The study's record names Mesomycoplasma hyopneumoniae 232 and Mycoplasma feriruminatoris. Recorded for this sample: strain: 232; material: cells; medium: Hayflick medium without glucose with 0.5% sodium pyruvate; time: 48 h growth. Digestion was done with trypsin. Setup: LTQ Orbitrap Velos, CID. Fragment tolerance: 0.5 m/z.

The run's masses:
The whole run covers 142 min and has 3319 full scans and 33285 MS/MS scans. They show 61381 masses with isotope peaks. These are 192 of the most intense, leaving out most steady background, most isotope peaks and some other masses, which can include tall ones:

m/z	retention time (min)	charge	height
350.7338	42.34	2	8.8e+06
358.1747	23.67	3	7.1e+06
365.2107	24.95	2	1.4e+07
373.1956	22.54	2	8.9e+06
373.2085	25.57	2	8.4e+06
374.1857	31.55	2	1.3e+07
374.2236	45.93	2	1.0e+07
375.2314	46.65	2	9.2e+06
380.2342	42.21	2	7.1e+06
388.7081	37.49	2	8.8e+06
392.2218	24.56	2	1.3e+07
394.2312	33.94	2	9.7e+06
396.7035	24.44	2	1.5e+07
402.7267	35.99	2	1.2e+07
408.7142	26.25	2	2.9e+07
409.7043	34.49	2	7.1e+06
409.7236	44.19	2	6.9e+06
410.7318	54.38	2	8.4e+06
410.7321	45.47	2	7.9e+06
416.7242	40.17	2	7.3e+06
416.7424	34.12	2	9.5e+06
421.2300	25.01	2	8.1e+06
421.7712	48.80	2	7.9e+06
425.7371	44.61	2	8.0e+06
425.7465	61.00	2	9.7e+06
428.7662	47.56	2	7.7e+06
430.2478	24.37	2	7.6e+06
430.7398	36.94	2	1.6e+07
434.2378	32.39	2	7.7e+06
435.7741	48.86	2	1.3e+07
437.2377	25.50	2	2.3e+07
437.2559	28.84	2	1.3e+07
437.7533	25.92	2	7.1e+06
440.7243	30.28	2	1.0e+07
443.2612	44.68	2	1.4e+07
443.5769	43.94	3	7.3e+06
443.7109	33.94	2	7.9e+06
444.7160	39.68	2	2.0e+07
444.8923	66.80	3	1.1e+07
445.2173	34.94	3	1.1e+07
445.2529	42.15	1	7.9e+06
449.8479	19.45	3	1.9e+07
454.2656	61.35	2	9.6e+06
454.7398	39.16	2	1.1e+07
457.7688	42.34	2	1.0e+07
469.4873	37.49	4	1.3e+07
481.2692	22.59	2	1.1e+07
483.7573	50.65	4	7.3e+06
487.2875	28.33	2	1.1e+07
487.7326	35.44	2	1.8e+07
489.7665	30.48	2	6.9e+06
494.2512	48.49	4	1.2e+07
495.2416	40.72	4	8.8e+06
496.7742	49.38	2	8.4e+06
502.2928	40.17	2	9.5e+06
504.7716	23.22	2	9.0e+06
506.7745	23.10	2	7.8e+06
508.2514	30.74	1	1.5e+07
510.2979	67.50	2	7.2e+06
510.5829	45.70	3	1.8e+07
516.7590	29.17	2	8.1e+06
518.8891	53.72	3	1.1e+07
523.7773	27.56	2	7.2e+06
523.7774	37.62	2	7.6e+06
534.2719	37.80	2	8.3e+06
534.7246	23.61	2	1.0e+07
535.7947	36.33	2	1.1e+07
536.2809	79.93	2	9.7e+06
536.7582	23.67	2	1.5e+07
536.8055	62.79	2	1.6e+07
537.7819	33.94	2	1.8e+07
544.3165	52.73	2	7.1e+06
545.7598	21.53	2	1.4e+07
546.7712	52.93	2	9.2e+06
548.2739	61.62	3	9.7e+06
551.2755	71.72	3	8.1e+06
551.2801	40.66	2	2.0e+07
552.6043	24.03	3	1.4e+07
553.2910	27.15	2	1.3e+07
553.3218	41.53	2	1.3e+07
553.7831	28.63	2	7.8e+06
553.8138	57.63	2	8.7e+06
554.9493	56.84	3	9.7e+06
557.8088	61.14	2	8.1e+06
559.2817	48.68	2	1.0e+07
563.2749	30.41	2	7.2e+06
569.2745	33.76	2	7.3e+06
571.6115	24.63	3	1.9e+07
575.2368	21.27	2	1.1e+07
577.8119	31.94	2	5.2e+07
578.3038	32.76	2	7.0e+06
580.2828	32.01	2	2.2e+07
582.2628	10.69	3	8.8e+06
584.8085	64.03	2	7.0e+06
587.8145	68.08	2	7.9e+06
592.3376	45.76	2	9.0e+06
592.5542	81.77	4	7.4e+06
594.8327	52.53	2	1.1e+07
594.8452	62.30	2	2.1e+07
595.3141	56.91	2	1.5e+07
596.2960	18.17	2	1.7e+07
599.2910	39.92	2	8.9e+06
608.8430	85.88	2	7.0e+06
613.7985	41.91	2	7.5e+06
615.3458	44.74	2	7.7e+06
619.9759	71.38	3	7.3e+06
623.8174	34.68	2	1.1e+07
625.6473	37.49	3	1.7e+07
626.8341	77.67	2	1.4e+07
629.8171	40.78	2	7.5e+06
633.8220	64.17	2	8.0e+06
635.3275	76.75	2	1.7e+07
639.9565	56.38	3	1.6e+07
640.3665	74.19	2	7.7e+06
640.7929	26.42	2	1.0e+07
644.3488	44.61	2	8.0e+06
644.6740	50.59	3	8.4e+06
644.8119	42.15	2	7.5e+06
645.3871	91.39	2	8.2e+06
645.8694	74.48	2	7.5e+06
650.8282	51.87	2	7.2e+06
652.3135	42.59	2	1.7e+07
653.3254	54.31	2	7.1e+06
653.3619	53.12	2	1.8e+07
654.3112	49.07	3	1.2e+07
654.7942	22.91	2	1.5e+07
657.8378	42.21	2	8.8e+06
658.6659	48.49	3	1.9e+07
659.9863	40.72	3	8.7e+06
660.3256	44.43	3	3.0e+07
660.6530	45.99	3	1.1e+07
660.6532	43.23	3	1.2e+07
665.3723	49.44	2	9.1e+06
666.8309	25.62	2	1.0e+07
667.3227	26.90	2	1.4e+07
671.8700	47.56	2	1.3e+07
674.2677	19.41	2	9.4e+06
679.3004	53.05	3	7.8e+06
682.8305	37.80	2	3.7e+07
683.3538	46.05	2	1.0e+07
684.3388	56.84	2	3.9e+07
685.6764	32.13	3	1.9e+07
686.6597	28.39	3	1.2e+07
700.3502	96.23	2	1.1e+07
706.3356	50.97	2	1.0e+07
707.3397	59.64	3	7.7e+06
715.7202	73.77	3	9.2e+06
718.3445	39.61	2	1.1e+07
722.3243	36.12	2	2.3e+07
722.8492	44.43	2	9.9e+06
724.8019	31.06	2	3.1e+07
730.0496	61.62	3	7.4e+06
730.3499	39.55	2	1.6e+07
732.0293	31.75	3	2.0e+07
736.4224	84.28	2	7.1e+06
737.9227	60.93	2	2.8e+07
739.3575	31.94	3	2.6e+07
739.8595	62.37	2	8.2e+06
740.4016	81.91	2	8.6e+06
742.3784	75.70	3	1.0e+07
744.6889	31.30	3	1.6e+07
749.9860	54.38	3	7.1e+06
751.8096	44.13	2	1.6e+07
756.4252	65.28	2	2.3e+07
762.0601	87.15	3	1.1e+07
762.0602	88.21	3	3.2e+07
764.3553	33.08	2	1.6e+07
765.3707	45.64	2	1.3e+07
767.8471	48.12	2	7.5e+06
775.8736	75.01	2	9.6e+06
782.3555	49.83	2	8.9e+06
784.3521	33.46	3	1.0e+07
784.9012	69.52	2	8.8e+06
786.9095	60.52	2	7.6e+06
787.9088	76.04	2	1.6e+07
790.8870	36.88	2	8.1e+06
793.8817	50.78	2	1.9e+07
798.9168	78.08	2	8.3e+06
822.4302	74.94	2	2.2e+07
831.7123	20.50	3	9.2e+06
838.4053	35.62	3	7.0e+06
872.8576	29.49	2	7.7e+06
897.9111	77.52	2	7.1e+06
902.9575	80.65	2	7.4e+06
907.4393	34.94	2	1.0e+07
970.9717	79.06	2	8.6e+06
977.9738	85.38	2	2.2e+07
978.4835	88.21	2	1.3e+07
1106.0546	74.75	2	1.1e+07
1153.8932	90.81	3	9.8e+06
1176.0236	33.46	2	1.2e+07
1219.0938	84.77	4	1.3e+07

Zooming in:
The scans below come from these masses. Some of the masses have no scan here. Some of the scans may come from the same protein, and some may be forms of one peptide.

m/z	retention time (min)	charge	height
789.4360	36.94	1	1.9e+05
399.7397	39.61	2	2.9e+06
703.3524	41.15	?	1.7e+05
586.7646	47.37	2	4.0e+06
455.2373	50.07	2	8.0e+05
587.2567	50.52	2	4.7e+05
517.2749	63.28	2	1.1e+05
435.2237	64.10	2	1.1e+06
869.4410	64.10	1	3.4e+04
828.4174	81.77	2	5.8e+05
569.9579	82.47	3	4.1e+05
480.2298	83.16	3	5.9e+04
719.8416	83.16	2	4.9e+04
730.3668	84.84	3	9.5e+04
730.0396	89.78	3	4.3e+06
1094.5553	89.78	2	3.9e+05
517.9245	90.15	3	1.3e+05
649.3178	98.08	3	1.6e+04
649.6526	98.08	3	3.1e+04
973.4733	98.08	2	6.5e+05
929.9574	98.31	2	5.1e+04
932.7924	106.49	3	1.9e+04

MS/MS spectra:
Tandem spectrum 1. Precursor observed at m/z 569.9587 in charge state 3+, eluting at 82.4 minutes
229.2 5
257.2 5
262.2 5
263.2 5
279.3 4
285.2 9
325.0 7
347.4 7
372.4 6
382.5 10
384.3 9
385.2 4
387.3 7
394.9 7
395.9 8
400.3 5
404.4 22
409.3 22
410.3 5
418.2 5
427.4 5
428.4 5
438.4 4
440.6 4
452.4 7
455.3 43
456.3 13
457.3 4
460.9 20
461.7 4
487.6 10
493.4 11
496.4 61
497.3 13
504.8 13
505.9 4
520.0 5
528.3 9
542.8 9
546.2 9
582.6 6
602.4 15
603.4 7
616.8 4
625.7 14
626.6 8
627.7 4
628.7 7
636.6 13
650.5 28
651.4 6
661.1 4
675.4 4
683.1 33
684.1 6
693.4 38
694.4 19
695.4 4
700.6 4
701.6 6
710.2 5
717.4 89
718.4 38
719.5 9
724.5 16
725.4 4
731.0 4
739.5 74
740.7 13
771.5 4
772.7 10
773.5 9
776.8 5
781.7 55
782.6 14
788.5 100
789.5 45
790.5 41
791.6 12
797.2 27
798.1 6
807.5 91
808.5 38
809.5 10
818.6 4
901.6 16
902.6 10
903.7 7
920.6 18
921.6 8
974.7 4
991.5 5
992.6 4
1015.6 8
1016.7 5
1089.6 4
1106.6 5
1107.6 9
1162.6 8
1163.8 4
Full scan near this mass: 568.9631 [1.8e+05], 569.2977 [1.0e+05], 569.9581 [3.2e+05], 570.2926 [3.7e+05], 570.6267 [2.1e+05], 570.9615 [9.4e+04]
Rank 1: RLNAFDALNFHFDK
Estimated confidence: almost certain, 99%
Protein: Lppt protein (mhp384, Q600S0, Mesomycoplasma hyopneumoniae)
Peak labels: 262.2 y2 +DK, 409.3 y3 +F, 693.4 y5 +FH, 807.5 y6 +N, 404.4 y6++, 920.6 y7 +L, 460.9 y7++, 991.5 y8 +A, 496.4 y8++, 1106.6 y9 +D, 384.3 b3 +RLN, 455.3 b4 +A, 602.4 b5 +F, 717.4 b6 +D, 788.5 b7 +A, 394.9 b7++, 901.6 b8 +L, 1015.6 b9 +N, 1162.6 b10 +F, 650.5 b11++ +H, 781.7 b13++ +FD, 528.3 y4-H2O, 675.4 y5-H2O, 410.3 y3 13C, 456.3 b4 13C, 603.4 b5 13C, 694.4 y5 13C, 718.4 b6 13C, 789.5 b7 13C, 808.5 y6 13C, 902.6 b8 13C, 921.6 y7 13C, 1016.7 b9 13C, 1163.8 b10 13C

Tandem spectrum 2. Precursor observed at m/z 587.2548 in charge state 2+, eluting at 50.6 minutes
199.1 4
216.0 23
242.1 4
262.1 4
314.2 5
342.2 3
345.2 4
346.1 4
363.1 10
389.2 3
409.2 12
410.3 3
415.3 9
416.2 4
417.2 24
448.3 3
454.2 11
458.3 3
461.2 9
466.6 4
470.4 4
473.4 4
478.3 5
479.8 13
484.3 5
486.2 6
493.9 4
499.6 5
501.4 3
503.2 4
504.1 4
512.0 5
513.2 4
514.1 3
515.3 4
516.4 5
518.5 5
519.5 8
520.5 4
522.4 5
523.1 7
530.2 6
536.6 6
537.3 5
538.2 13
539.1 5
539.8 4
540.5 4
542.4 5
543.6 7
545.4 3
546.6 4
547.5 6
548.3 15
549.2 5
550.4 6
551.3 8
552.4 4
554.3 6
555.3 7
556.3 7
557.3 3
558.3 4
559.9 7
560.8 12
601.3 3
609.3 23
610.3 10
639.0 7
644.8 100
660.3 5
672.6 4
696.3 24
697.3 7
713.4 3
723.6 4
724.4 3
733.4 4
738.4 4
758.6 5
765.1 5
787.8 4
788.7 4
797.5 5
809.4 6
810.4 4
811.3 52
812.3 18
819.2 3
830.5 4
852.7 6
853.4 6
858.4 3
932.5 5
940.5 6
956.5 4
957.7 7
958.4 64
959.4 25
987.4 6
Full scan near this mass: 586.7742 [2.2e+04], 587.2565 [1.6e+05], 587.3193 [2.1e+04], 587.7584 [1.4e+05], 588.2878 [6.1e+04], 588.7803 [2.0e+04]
Rank 1: TNFN[+0.9840]SAEFDK
Estimated confidence: almost certain, 99%
Protein: Lppt protein (mhp384, Q600S0, Mesomycoplasma hyopneumoniae)
Peak labels: 262.1 y2 +DK, 409.2 y3 +F, 538.2 y4 +E, 609.3 y5 +A, 696.3 y6 +S, 811.3 y7 +N[+0.9840], 958.4 y8 +F, 479.8 y8++, 216.0 b2 +TN, 363.1 b3 +F, 199.1 b2-NH3, 345.2 b3-H2O, 461.2 b4-NH3, 548.3 b5-NH3, 410.3 y3 13C, 539.1 y4 13C, 549.2 b5-NH3 13C, 610.3 y5 13C, 697.3 y6 13C, 812.3 y7 13C, 959.4 y8 13C

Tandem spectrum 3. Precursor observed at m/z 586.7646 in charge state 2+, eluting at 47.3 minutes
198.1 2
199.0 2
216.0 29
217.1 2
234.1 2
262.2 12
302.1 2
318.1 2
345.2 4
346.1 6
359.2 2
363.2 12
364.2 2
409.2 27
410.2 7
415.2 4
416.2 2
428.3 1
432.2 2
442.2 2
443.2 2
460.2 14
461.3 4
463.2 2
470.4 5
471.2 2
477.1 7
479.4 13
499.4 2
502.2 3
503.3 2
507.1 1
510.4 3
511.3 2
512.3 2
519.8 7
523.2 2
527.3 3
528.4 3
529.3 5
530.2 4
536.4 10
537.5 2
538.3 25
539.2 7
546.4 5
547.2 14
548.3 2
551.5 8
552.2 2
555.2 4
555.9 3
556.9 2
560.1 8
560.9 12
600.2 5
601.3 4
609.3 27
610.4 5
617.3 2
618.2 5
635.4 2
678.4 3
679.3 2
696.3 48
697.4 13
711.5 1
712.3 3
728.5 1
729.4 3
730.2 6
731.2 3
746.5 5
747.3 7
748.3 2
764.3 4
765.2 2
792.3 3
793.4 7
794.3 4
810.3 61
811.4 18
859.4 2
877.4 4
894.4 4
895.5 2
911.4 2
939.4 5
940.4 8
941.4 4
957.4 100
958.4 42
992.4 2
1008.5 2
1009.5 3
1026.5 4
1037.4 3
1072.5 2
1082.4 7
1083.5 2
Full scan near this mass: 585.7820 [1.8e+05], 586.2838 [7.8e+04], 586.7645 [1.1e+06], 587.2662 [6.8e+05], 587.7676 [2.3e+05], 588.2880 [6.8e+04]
Relative to scan 2, this peptide measures about 0.98 Da lighter. The peaks in common include that scan's b2, b3, y2, y3, y4, y5, y6 and y8++.
Rank 1: TNFNSAEFDK
Estimated confidence: almost certain, 99%
Protein: Lppt protein (mhp384, Q600S0, Mesomycoplasma hyopneumoniae)
Peak labels: 262.2 y2 +DK, 409.2 y3 +F, 538.3 y4 +E, 609.3 y5 +A, 696.3 y6 +S, 810.3 y7 +N, 957.4 y8 +F, 479.4 y8++, 536.4 y9++ +N, 216.0 b2 +TN, 363.2 b3 +F, 764.3 b7, 911.4 b8 +F, 1026.5 b9 +D, 792.3 y7-H2O, 939.4 y8-H2O, 940.4 y8-NH3, 199.0 b2-NH3, 345.2 b3-H2O, 346.1 b3-NH3, 460.2 b4-NH3, 547.2 b5-NH3, 618.2 b6-NH3, 747.3 b7-NH3, 894.4 b8-NH3, 364.2 b3 13C, 410.2 y3 13C, 461.3 b4-NH3 13C, 539.2 y4 13C, 548.3 b5-NH3 13C, 610.4 y5 13C, 697.4 y6 13C, 748.3 b7-NH3 13C, 765.2 b7 13C, 811.4 y7 13C, 895.5 b8-NH3 13C, 941.4 y8-NH3 13C, 958.4 y8 13C

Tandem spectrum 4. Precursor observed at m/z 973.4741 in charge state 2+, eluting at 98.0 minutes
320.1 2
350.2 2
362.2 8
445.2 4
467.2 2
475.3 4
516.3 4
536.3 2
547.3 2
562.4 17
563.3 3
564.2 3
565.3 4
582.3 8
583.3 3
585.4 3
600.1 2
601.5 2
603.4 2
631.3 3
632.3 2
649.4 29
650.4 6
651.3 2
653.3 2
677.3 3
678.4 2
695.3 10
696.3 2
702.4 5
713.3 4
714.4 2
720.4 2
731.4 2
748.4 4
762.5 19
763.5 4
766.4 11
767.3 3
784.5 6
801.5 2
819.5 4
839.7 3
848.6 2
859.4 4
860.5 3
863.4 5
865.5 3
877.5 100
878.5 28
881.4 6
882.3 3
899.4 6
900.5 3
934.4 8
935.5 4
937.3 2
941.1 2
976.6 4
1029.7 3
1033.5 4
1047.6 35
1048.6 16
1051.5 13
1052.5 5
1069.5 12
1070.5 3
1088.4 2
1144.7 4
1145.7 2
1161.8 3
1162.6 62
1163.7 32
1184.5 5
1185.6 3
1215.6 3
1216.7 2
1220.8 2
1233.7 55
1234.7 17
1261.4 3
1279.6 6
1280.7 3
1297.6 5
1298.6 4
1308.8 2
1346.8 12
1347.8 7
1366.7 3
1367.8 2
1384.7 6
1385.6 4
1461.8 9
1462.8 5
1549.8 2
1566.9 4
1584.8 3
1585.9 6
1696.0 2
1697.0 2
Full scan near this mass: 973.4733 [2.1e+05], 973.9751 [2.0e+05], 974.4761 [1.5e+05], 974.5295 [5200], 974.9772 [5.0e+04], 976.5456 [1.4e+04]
Rank 1: SYSFDLADAVDLSSLSQK
Estimated confidence: almost certain, 99%
Protein: Lppt protein (mhp384, Q600S0, Mesomycoplasma hyopneumoniae)
Peak labels: 362.2 y3 +SQK, 475.3 y4 +L, 562.4 y5 +S, 649.4 y6 +S, 762.5 y7 +L, 877.5 y8 +D, 976.6 y9 +V, 1047.6 y10 +A, 1162.6 y11 +D, 1233.7 y12 +A, 1346.8 y13 +L, 1461.8 y14 +D, 848.6 y16++ +SF, 713.3 b6, 784.5 b7 +A, 899.4 b8 +D, 1069.5 b10 +AV, 1184.5 b11 +D, 1297.6 b12 +L, 1384.7 b13 +S, 1584.8 b15 +SL, 631.3 y6-H2O, 859.4 y8-H2O, 1029.7 y10-H2O, 1144.7 y11-H2O, 1215.6 y12-H2O, 467.2 b4-H2O, 582.3 b5-H2O, 695.3 b6-H2O, 766.4 b7-H2O, 881.4 b8-H2O, 1051.5 b10-H2O, 1279.6 b12-H2O, 1366.7 b13-H2O, 1566.9 b15-H2O, 563.3 y5 13C, 650.4 y6 13C, 714.4 b6 13C, 763.5 y7 13C, 878.5 y8 13C, 882.3 b8-H2O 13C, 900.5 b8 13C, 1048.6 y10 13C, 1052.5 b10-H2O 13C, 1070.5 b10 13C, 1163.7 y11 13C, 1185.6 b11 13C, 1234.7 y12 13C, 1280.7 b12-H2O 13C, 1298.6 b12 13C, 1347.8 y13 13C, 1367.8 b13-H2O 13C, 1385.6 b13 13C, 1462.8 y14 13C

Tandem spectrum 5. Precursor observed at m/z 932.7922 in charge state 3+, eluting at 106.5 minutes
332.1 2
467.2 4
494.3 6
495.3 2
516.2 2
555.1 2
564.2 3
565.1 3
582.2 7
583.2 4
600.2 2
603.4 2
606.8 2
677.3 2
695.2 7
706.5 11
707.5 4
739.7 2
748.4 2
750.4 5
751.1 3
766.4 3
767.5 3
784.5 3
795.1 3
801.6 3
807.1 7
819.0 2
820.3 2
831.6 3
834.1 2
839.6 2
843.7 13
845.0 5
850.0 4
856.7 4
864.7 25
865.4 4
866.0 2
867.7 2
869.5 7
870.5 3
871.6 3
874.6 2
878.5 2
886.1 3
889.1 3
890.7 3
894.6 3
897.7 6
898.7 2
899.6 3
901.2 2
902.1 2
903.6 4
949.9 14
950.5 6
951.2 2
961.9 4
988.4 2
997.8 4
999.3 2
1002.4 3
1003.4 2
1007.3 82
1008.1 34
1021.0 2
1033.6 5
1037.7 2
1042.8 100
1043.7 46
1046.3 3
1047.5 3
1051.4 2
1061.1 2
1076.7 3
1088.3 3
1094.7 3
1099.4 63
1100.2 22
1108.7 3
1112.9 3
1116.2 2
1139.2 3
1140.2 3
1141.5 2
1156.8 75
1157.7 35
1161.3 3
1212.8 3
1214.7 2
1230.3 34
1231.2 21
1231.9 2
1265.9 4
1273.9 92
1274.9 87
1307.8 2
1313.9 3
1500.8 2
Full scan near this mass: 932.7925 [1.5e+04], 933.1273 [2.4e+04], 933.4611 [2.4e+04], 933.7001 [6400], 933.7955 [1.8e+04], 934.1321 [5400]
Rank 1: SYSFDLADAVDLSSLSQKYPDLSFK
Estimated confidence: almost certain, 99%
Protein: Lppt protein (mhp384, Q600S0, Mesomycoplasma hyopneumoniae)
Peak labels: 494.3 y4, 706.5 y6 +PD, 869.5 y7 +Y, 807.1 y14++, 864.7 y15++ +D, 949.9 y17++ +AV, 1007.3 y18++ +D, 1042.8 y19++ +A, 1099.4 y20++ +L, 1156.8 y21++ +D, 1230.3 y22++ +F, 1273.9 y23++ +S, 600.2 b5, 784.5 b7 +LA, 843.7 y23-H2O+++, 467.2 b4-H2O, 766.4 b7-H2O, 495.3 y4 13C, 707.5 y6 13C, 870.5 y7 13C

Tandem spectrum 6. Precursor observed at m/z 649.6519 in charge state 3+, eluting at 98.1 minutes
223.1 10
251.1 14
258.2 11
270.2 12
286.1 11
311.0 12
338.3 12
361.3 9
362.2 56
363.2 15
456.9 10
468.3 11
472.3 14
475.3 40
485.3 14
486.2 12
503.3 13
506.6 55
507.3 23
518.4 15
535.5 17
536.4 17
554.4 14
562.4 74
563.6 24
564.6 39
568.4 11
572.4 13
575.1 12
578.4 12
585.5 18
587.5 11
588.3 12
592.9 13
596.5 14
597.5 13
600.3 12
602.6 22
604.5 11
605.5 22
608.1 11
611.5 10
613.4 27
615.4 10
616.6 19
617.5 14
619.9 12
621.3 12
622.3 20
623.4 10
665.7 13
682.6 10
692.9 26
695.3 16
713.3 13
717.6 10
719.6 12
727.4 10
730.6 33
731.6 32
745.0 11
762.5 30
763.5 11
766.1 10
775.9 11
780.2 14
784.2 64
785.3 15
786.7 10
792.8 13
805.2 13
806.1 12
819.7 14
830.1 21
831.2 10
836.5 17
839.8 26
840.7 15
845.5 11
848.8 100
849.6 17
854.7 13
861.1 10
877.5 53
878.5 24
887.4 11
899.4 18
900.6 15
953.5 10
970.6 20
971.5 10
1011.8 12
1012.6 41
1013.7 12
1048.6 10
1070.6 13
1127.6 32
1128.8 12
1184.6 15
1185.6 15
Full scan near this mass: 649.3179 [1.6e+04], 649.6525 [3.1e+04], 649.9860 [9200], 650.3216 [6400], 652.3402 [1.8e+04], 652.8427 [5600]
Rank 1: SYSFDLADAVDLSSLSQK picked at isotope +1
Estimated confidence: almost certain, 99%
Protein: Lppt protein (mhp384, Q600S0, Mesomycoplasma hyopneumoniae)
Peak labels: 362.2 y3 +SQK, 475.3 y4 +L, 562.4 y5 +S, 762.5 y7 +LS, 877.5 y8 +D, 805.2 y15++, 848.8 y16++ +S, 251.1 b2 +SY, 485.3 b4 +SF, 600.3 b5 +D, 713.3 b6 +L, 899.4 b8 +AD, 535.5 b10++ +AV, 1184.6 b11 +D, 592.9 b11++, 692.9 b13++ +LS, 836.5 b16++ +SLS, 258.2 y2-NH3, 695.3 b6-H2O, 784.2 b15-H2O++, 363.2 y3 13C, 763.5 y7 13C, 878.5 y8 13C

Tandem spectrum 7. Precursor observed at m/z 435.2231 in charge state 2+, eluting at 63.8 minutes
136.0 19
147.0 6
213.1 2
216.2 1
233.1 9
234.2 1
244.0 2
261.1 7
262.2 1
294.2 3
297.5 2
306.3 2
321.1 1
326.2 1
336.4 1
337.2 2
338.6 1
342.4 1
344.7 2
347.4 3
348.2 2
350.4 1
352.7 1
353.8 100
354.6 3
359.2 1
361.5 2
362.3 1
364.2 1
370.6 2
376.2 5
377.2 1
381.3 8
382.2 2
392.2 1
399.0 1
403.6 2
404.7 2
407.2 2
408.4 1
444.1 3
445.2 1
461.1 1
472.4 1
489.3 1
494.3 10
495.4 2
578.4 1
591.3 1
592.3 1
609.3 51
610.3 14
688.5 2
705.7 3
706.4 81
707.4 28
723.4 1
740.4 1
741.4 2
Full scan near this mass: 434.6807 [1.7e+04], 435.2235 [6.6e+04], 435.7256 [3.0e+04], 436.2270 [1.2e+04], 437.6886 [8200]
Rank 1: YPDLSFK
Estimated confidence: almost certain, 99%
Protein: Lppt protein (mhp384, Q600S0, Mesomycoplasma hyopneumoniae)
Peak labels: 147.0 y1 +K, 294.2 y2 +F, 381.3 y3 +S, 494.3 y4 +L, 609.3 y5 +D, 706.4 y6 +P, 353.8 y6++, 261.1 b2 +YP, 376.2 b3 +D, 688.5 y6-H2O, 344.7 y6-H2O++, 233.1 a2, 377.2 b3 13C, 382.2 y3 13C, 495.4 y4 13C, 610.3 y5 13C, 707.4 y6 13C

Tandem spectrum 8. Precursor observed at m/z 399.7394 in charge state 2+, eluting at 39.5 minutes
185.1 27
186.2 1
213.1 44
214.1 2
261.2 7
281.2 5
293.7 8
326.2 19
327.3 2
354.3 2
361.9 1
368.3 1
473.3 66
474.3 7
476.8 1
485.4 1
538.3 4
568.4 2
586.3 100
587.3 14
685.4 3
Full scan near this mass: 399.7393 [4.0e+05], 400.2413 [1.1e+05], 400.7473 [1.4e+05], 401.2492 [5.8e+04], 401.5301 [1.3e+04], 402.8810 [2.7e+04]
Rank 1: LVIPDNK
Estimated confidence: almost certain, 98%
Protein: Lppt protein (mhp384, Q600S0, Mesomycoplasma hyopneumoniae)
Peak labels: 261.2 y2 +NK, 473.3 y4 +PD, 586.3 y5 +I, 293.7 y5++, 685.4 y6 +V, 213.1 b2 +LV, 326.2 b3 +I, 538.3 b5 +PD, 185.1 a2, 474.3 y4 13C, 587.3 y5 13C

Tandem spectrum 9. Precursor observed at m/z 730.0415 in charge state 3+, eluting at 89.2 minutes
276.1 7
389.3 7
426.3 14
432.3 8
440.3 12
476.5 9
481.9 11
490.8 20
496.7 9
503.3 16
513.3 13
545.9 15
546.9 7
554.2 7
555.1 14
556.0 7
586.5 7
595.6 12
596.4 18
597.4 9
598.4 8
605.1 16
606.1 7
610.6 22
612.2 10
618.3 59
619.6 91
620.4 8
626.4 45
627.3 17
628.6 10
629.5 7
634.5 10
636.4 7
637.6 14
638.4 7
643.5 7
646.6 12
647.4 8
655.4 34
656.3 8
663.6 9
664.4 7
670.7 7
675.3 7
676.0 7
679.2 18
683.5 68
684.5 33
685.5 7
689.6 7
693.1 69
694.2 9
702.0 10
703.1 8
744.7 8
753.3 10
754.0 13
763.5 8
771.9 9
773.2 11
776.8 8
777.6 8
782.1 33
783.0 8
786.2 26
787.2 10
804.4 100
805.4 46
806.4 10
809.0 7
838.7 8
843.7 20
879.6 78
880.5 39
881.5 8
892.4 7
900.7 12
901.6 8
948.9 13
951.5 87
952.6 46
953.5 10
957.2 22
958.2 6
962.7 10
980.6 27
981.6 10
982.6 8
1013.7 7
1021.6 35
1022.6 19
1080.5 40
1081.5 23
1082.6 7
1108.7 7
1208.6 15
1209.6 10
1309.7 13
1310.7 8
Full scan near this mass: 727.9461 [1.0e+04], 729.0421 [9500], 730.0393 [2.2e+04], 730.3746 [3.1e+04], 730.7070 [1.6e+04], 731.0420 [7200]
Rank 1: VREQLGPVTQEFWDNLEK
Estimated confidence: almost certain, 99%
Peak labels: 276.1 y2 +EK, 389.3 y3 +L, 503.3 y4 +N, 618.3 y5 +D, 804.4 y6 +W, 951.5 y7 +F, 476.5 y7++, 1080.5 y8 +E, 1208.6 y9 +Q, 605.1 y9++, 1309.7 y10 +T, 655.4 y10++, 753.3 y12++ +PV, 782.1 y13++ +G, 838.7 y14++ +L, 513.3 b4, 626.4 b5 +L, 683.5 b6 +G, 879.6 b8 +PV, 440.3 b8++, 980.6 b9 +T, 490.8 b9++, 1108.7 b10 +Q, 555.1 b10++, 619.6 b11++ +E, 693.1 b12++ +F, 786.2 b13++ +W, 843.7 b14++ +D, 900.7 b15++ +N, 957.2 b16++ +L, 1021.6 b17++ +E, 481.9 b9-H2O++, 545.9 b10-H2O++, 627.3 b5 13C, 684.5 b6 13C, 805.4 y6 13C, 880.5 b8 13C, 952.6 y7 13C, 981.6 b9 13C, 1081.5 y8 13C, 1209.6 y9 13C, 1310.7 y10 13C

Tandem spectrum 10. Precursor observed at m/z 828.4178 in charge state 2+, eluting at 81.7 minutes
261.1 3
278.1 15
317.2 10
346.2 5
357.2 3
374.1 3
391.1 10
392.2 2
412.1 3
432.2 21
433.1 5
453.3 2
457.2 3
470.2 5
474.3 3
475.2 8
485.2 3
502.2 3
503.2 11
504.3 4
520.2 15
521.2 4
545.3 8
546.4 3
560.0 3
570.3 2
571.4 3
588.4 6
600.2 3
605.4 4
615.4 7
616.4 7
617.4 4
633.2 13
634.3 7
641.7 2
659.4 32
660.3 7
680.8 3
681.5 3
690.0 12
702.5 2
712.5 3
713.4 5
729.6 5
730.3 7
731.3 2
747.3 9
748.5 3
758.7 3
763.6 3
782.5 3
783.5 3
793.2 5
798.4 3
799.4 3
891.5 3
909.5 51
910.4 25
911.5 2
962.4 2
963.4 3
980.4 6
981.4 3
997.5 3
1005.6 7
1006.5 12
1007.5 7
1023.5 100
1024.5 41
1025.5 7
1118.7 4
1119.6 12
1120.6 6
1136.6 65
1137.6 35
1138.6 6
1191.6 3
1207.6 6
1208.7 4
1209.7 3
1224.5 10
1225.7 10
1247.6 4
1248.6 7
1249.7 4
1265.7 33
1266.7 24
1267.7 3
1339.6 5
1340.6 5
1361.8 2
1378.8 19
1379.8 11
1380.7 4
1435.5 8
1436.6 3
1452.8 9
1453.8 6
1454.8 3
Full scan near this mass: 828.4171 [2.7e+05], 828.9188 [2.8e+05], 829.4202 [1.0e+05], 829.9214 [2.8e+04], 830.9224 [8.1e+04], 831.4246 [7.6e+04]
Rank 1: YNLELNSYNIDLGK
Estimated confidence: almost certain, 99%
Protein: Lppt protein (mhp384, Q600S0, Mesomycoplasma hyopneumoniae)
Peak labels: 317.2 y3 +LGK, 432.2 y4 +D, 545.3 y5 +I, 659.4 y6 +N, 909.5 y8 +SY, 1023.5 y9 +N, 1136.6 y10 +L, 1265.7 y11 +E, 1378.8 y12 +L, 690.0 y12++, 278.1 b2 +YN, 391.1 b3 +L, 520.2 b4 +E, 633.2 b5 +L, 747.3 b6 +N, 997.5 b8 +SY, 1224.5 b10 +NI, 1339.6 b11 +D, 1452.8 b12 +L, 1006.5 y9-NH3, 1119.6 y10-NH3, 1247.6 y11-H2O, 1248.6 y11-NH3, 261.1 b2-NH3, 374.1 b3-NH3, 502.2 b4-H2O, 503.2 b4-NH3, 615.4 b5-H2O, 616.4 b5-NH3, 730.3 b6-NH3, 980.4 b8-NH3, 1207.6 b10-NH3, 392.2 b3 13C, 433.1 y4 13C, 504.3 b4-NH3 13C, 521.2 b4 13C, 546.4 y5 13C, 617.4 b5-NH3 13C, 634.3 b5 13C, 660.3 y6 13C, 731.3 b6-NH3 13C, 910.4 y8 13C, 981.4 b8-NH3 13C, 1007.5 y9-NH3 13C, 1024.5 y9 13C, 1120.6 y10-NH3 13C, 1137.6 y10 13C, 1208.7 b10-NH3 13C, 1225.7 b10 13C, 1249.7 y11-NH3 13C, 1266.7 y11 13C, 1340.6 b11 13C, 1379.8 y12 13C, 1453.8 b12 13C

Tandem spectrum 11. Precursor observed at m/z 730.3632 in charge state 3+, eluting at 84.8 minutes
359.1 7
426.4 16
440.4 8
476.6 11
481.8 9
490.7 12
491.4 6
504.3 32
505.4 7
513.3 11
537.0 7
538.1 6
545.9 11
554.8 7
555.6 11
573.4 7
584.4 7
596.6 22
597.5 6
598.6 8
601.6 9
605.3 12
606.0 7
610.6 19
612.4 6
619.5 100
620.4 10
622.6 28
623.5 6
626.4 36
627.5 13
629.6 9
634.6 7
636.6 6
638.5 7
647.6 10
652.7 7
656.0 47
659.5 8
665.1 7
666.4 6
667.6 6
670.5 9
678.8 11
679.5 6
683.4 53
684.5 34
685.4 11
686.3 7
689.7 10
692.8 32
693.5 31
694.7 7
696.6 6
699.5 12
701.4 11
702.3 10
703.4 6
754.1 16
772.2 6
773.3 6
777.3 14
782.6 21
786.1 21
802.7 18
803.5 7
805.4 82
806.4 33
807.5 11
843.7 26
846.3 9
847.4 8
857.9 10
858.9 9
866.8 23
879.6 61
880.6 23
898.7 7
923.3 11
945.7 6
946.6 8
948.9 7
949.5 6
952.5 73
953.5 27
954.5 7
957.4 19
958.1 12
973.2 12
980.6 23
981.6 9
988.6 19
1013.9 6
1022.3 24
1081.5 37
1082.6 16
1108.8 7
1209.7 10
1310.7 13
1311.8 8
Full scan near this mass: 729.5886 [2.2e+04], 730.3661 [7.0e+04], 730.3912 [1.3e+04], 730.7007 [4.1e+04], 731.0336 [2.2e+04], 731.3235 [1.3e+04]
Relative to scan 9, the neutral mass is about 0.97 Da heavier. The peaks in common include that scan's b9, b9++, b10, b12++, b13++, b14++, b16++ and y9++.
Rank 1: VREQLGPVTQEFWDN[+0.9840]LEK
Estimated confidence: highly likely, 95%
Peak labels: 504.3 y4, 805.4 y6 +WD, 952.5 y7 +F, 1081.5 y8 +E, 605.3 y9++ +Q, 1310.7 y10 +T, 656.0 y10++, 754.1 y12++ +PV, 782.6 y13++ +G, 513.3 b4, 626.4 b5 +L, 683.4 b6 +G, 879.6 b8 +PV, 440.4 b8++, 980.6 b9 +T, 490.7 b9++, 1108.8 b10 +Q, 692.8 b12++ +EF, 786.1 b13++ +W, 843.7 b14++ +D, 957.4 b16++ +N[+0.9840]L, 1022.3 b17++ +E, 481.8 b9-H2O++, 545.9 b10-H2O++, 619.5 b11++ or y5, 1209.7 y9 or a11, 505.4 y4 13C, 627.5 b5 13C, 806.4 y6 13C, 880.6 b8 13C, 953.5 y7 13C, 981.6 b9 13C, 1082.6 y8 13C, 1311.8 y10 13C

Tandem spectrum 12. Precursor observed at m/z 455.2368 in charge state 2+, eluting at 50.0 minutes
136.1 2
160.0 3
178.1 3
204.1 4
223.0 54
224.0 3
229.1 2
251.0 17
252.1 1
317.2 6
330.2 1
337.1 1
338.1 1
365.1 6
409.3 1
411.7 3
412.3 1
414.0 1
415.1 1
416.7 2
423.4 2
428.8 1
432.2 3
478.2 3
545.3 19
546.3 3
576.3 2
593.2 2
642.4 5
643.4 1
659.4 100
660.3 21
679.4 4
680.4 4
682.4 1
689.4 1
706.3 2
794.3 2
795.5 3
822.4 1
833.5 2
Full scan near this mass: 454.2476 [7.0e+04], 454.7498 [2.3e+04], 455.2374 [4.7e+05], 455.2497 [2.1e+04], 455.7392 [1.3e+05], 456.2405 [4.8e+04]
Compared with scan 10, this peptide measures about 746.36 Da lighter. The peaks in common include that scan's y3, y4, y5 and y6. Moved by the same mass: that scan's b8 to 251.0 (b2 here), b10 to 478.2 (b4 here), b11 to 593.2 (b5 here), b12 to 706.3 (b6 here).
Rank 1: SYNIDLGK
Estimated confidence: almost certain, 99%
Protein: Lppt protein (mhp384, Q600S0, Mesomycoplasma hyopneumoniae)
Peak labels: 204.1 y2 +GK, 317.2 y3 +L, 432.2 y4 +D, 545.3 y5 +I, 659.4 y6 +N, 411.7 y7++ +Y, 251.0 b2 +SY, 365.1 b3 +N, 478.2 b4 +I, 593.2 b5 +D, 706.3 b6 +L, 642.4 y6-NH3, 223.0 a2, 136.1 imm Y, 546.3 y5 13C, 643.4 y6-NH3 13C, 660.3 y6 13C

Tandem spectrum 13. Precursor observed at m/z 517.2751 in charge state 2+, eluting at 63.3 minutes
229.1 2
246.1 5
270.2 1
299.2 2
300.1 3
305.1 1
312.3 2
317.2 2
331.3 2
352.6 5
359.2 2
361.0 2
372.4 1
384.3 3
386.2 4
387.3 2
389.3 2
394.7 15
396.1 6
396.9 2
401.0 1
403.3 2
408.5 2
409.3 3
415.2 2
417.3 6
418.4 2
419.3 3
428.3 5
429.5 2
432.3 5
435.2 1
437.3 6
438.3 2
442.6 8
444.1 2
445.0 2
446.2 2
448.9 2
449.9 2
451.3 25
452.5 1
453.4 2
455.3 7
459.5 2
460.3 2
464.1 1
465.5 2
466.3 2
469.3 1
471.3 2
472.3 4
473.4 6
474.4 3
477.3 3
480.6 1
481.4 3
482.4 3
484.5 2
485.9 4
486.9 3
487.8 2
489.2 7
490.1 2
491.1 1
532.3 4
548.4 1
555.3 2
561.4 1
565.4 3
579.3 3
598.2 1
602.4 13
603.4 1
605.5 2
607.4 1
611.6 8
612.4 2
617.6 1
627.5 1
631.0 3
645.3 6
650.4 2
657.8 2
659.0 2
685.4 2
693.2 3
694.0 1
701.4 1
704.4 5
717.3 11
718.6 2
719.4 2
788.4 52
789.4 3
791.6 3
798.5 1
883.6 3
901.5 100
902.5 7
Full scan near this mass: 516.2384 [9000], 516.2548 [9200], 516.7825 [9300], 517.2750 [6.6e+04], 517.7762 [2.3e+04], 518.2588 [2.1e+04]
Compared with scan 1, this peptide measures about 674.32 Da lighter. Shared peaks include scan 1's b3, b4, b5, b6, b7, b7++ and b8. Shifted by that mass: scan 1's y7 to 246.1 (y2 here), y9 to 432.3 (y4 here).
Rank 1: RLNAFDALN
Estimated confidence: almost certain, 99%
Protein: Lppt protein (mhp384, Q600S0, Mesomycoplasma hyopneumoniae)
Peak labels: 246.1 y2 +LN, 432.3 y4 +DA, 579.3 y5 +F, 650.4 y6 +A, 384.3 b3 +RLN, 455.3 b4 +A, 602.4 b5 +F, 717.3 b6 +D, 788.4 b7 +A, 394.7 b7++, 901.5 b8 +L, 451.3 b8++, 300.1 y3-NH3, 437.3 b4-H2O, 603.4 b5 13C, 789.4 b7 13C, 902.5 b8 13C

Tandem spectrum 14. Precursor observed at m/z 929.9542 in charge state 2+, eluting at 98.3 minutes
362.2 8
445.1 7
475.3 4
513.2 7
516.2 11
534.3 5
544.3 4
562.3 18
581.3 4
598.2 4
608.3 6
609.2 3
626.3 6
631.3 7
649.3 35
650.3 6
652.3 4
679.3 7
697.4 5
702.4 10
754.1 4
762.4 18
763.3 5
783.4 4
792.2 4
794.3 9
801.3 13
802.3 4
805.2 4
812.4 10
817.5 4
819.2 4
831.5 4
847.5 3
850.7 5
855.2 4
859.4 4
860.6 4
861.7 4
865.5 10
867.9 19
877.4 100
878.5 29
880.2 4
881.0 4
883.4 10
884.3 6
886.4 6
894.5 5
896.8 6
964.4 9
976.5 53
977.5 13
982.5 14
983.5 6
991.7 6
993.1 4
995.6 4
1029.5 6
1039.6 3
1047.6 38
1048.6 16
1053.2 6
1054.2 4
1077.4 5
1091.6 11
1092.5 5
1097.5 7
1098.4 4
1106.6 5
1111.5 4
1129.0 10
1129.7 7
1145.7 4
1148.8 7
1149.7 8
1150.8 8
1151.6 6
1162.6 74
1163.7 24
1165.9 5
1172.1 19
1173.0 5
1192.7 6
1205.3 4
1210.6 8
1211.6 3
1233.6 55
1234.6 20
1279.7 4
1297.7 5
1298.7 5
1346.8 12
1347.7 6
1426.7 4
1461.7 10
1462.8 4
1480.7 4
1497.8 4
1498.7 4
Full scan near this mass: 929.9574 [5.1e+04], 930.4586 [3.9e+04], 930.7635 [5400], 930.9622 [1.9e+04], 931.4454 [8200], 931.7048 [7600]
Relative to scan 4, this peptide measures about 87.04 Da lighter. The peaks in common include scan 4's y7, y8, y9, y10, y11, y12, y13 and y14. Shifted by that mass: scan 4's b6 to 626.3 (b5 here), b7 to 697.4 (b6 here), b8 to 812.4 (b7 here), b10 to 982.5 (b9 here), b11 to 1097.5 (b10 here).
Rank 1: YSFDLADAVDLSSLSQK
Estimated confidence: almost certain, 99%
Protein: Lppt protein (mhp384, Q600S0, Mesomycoplasma hyopneumoniae)
Peak labels: 362.2 y3 +SQK, 475.3 y4 +L, 562.3 y5 +S, 649.3 y6 +S, 762.4 y7 +L, 877.4 y8 +D, 976.5 y9 +V, 1047.6 y10 +A, 1162.6 y11 +D, 1233.6 y12 +A, 1346.8 y13 +L, 1461.7 y14 +D, 513.2 b4, 626.3 b5 +L, 697.4 b6 +A, 812.4 b7 +D, 883.4 b8 +A, 982.5 b9 +V, 1097.5 b10 +D, 1210.6 b11 +L, 1297.7 b12 +S, 1497.8 b14 +SL, 544.3 y5-H2O, 631.3 y6-H2O, 859.4 y8-H2O, 1029.5 y10-H2O, 608.3 b5-H2O, 679.3 b6-H2O, 794.3 b7-H2O, 865.5 b8-H2O, 964.4 b9-H2O, 598.2 a5, 650.3 y6 13C, 763.3 y7 13C, 878.5 y8 13C, 884.3 b8 13C, 977.5 y9 13C, 983.5 b9 13C, 1048.6 y10 13C, 1098.4 b10 13C, 1163.7 y11 13C, 1211.6 b11 13C, 1234.6 y12 13C, 1298.7 b12 13C, 1347.7 y13 13C, 1462.8 y14 13C, 1498.7 b14 13C

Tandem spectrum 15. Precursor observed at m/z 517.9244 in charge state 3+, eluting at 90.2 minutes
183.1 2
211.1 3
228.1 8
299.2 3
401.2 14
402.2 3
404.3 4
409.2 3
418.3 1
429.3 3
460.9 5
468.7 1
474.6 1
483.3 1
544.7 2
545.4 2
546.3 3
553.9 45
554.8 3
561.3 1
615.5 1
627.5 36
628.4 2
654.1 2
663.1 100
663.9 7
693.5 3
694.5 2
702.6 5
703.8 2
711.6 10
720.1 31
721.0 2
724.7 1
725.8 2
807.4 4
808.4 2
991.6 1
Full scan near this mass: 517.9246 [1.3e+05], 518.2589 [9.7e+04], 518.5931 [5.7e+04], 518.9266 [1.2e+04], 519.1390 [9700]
Relative to scan 1, the neutral mass is about 156.10 Da lighter. Shared peaks include that scan's y3, y6, y6++, y7++ and y8. Moved by the same mass: scan 1's b3 to 228.1 (b2 here), b4 to 299.2 (b3 here), b6 to 561.3 (b5 here).
Rank 1: LNAFDALNFHFDK
Estimated confidence: almost certain, 99%
Protein: Lppt protein (mhp384, Q600S0, Mesomycoplasma hyopneumoniae)
Peak labels: 409.2 y3 +FDK, 546.3 y4 +H, 807.4 y6 +NF, 404.3 y6++, 460.9 y7++ +L, 991.6 y8 +A, 553.9 y9++ +D, 627.5 y10++ +F, 663.1 y11++ +A, 720.1 y12++ +N, 228.1 b2 +LN, 299.2 b3 +A, 561.3 b5 +FD, 711.6 y12-NH3++, 211.1 b2-NH3, 429.3 b4-NH3, 808.4 y6 13C

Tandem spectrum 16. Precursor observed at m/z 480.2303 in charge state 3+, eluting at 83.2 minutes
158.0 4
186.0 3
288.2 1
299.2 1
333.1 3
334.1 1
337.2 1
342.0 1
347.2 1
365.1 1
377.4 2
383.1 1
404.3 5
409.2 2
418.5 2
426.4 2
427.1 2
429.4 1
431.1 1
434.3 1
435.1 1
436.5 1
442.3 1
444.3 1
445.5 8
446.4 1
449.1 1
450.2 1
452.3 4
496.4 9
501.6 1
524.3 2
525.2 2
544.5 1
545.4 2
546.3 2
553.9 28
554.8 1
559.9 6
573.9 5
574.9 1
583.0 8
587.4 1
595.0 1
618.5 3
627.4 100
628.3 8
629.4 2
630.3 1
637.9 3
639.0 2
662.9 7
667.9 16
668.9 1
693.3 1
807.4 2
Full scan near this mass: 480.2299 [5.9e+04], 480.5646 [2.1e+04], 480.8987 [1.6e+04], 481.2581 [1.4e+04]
Relative to scan 15, this peptide measures about 113.08 Da lighter. Shared peaks include that scan's y6, y6++, y9++, y10++ and y11++. Shifted by that mass: that scan's b3 to 186.0 (b2 here).
Rank 1: NAFDALNFHFDK
Estimated confidence: almost certain, 99%
Protein: Lppt protein (mhp384, Q600S0, Mesomycoplasma hyopneumoniae)
Peak labels: 807.4 y6, 404.3 y6++, 496.4 y8++ +AL, 553.9 y9++ +D, 627.4 y10++ +F, 662.9 y11++ +A, 186.0 b2 +NA, 333.1 b3 +F, 618.5 y10-H2O++, 637.9 b11-H2O++, 158.0 a2

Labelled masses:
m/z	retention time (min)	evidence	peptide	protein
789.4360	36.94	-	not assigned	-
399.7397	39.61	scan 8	LVIPDNK	mhp384
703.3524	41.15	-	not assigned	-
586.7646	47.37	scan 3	TNFNSAEFDK	mhp384
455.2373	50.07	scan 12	SYNIDLGK	mhp384
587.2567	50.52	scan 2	TNFN[+0.9840]SAEFDK	mhp384
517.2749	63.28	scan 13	RLNAFDALN	mhp384
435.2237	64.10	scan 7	YPDLSFK	mhp384
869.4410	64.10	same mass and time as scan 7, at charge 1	YPDLSFK	mhp384
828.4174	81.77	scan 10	YNLELNSYNIDLGK	mhp384
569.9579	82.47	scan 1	RLNAFDALNFHFDK	mhp384
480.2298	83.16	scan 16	NAFDALNFHFDK	mhp384
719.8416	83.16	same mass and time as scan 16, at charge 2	NAFDALNFHFDK	mhp384
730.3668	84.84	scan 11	VREQLGPVTQEFWDN[+0.9840]LEK	-
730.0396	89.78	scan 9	VREQLGPVTQEFWDNLEK	-
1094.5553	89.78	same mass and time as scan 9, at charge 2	VREQLGPVTQEFWDNLEK	-
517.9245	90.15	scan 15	LNAFDALNFHFDK	mhp384
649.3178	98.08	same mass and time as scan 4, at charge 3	SYSFDLADAVDLSSLSQK	mhp384
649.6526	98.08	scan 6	SYSFDLADAVDLSSLSQK picked at isotope +1	mhp384
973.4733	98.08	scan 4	SYSFDLADAVDLSSLSQK	mhp384
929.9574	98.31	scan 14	YSFDLADAVDLSSLSQK	mhp384
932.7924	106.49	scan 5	SYSFDLADAVDLSSLSQKYPDLSFK	mhp384

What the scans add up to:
- Scans 1, 2, 3, 4, 5, 6, 7, 8, 10, 12, 13, 14, 15 and 16: 12 peptides of Lppt protein (mhp384, Q600S0, Mesomycoplasma hyopneumoniae). These scans cover residues 37-50, 58-67 and 81-126 of its 957 residues.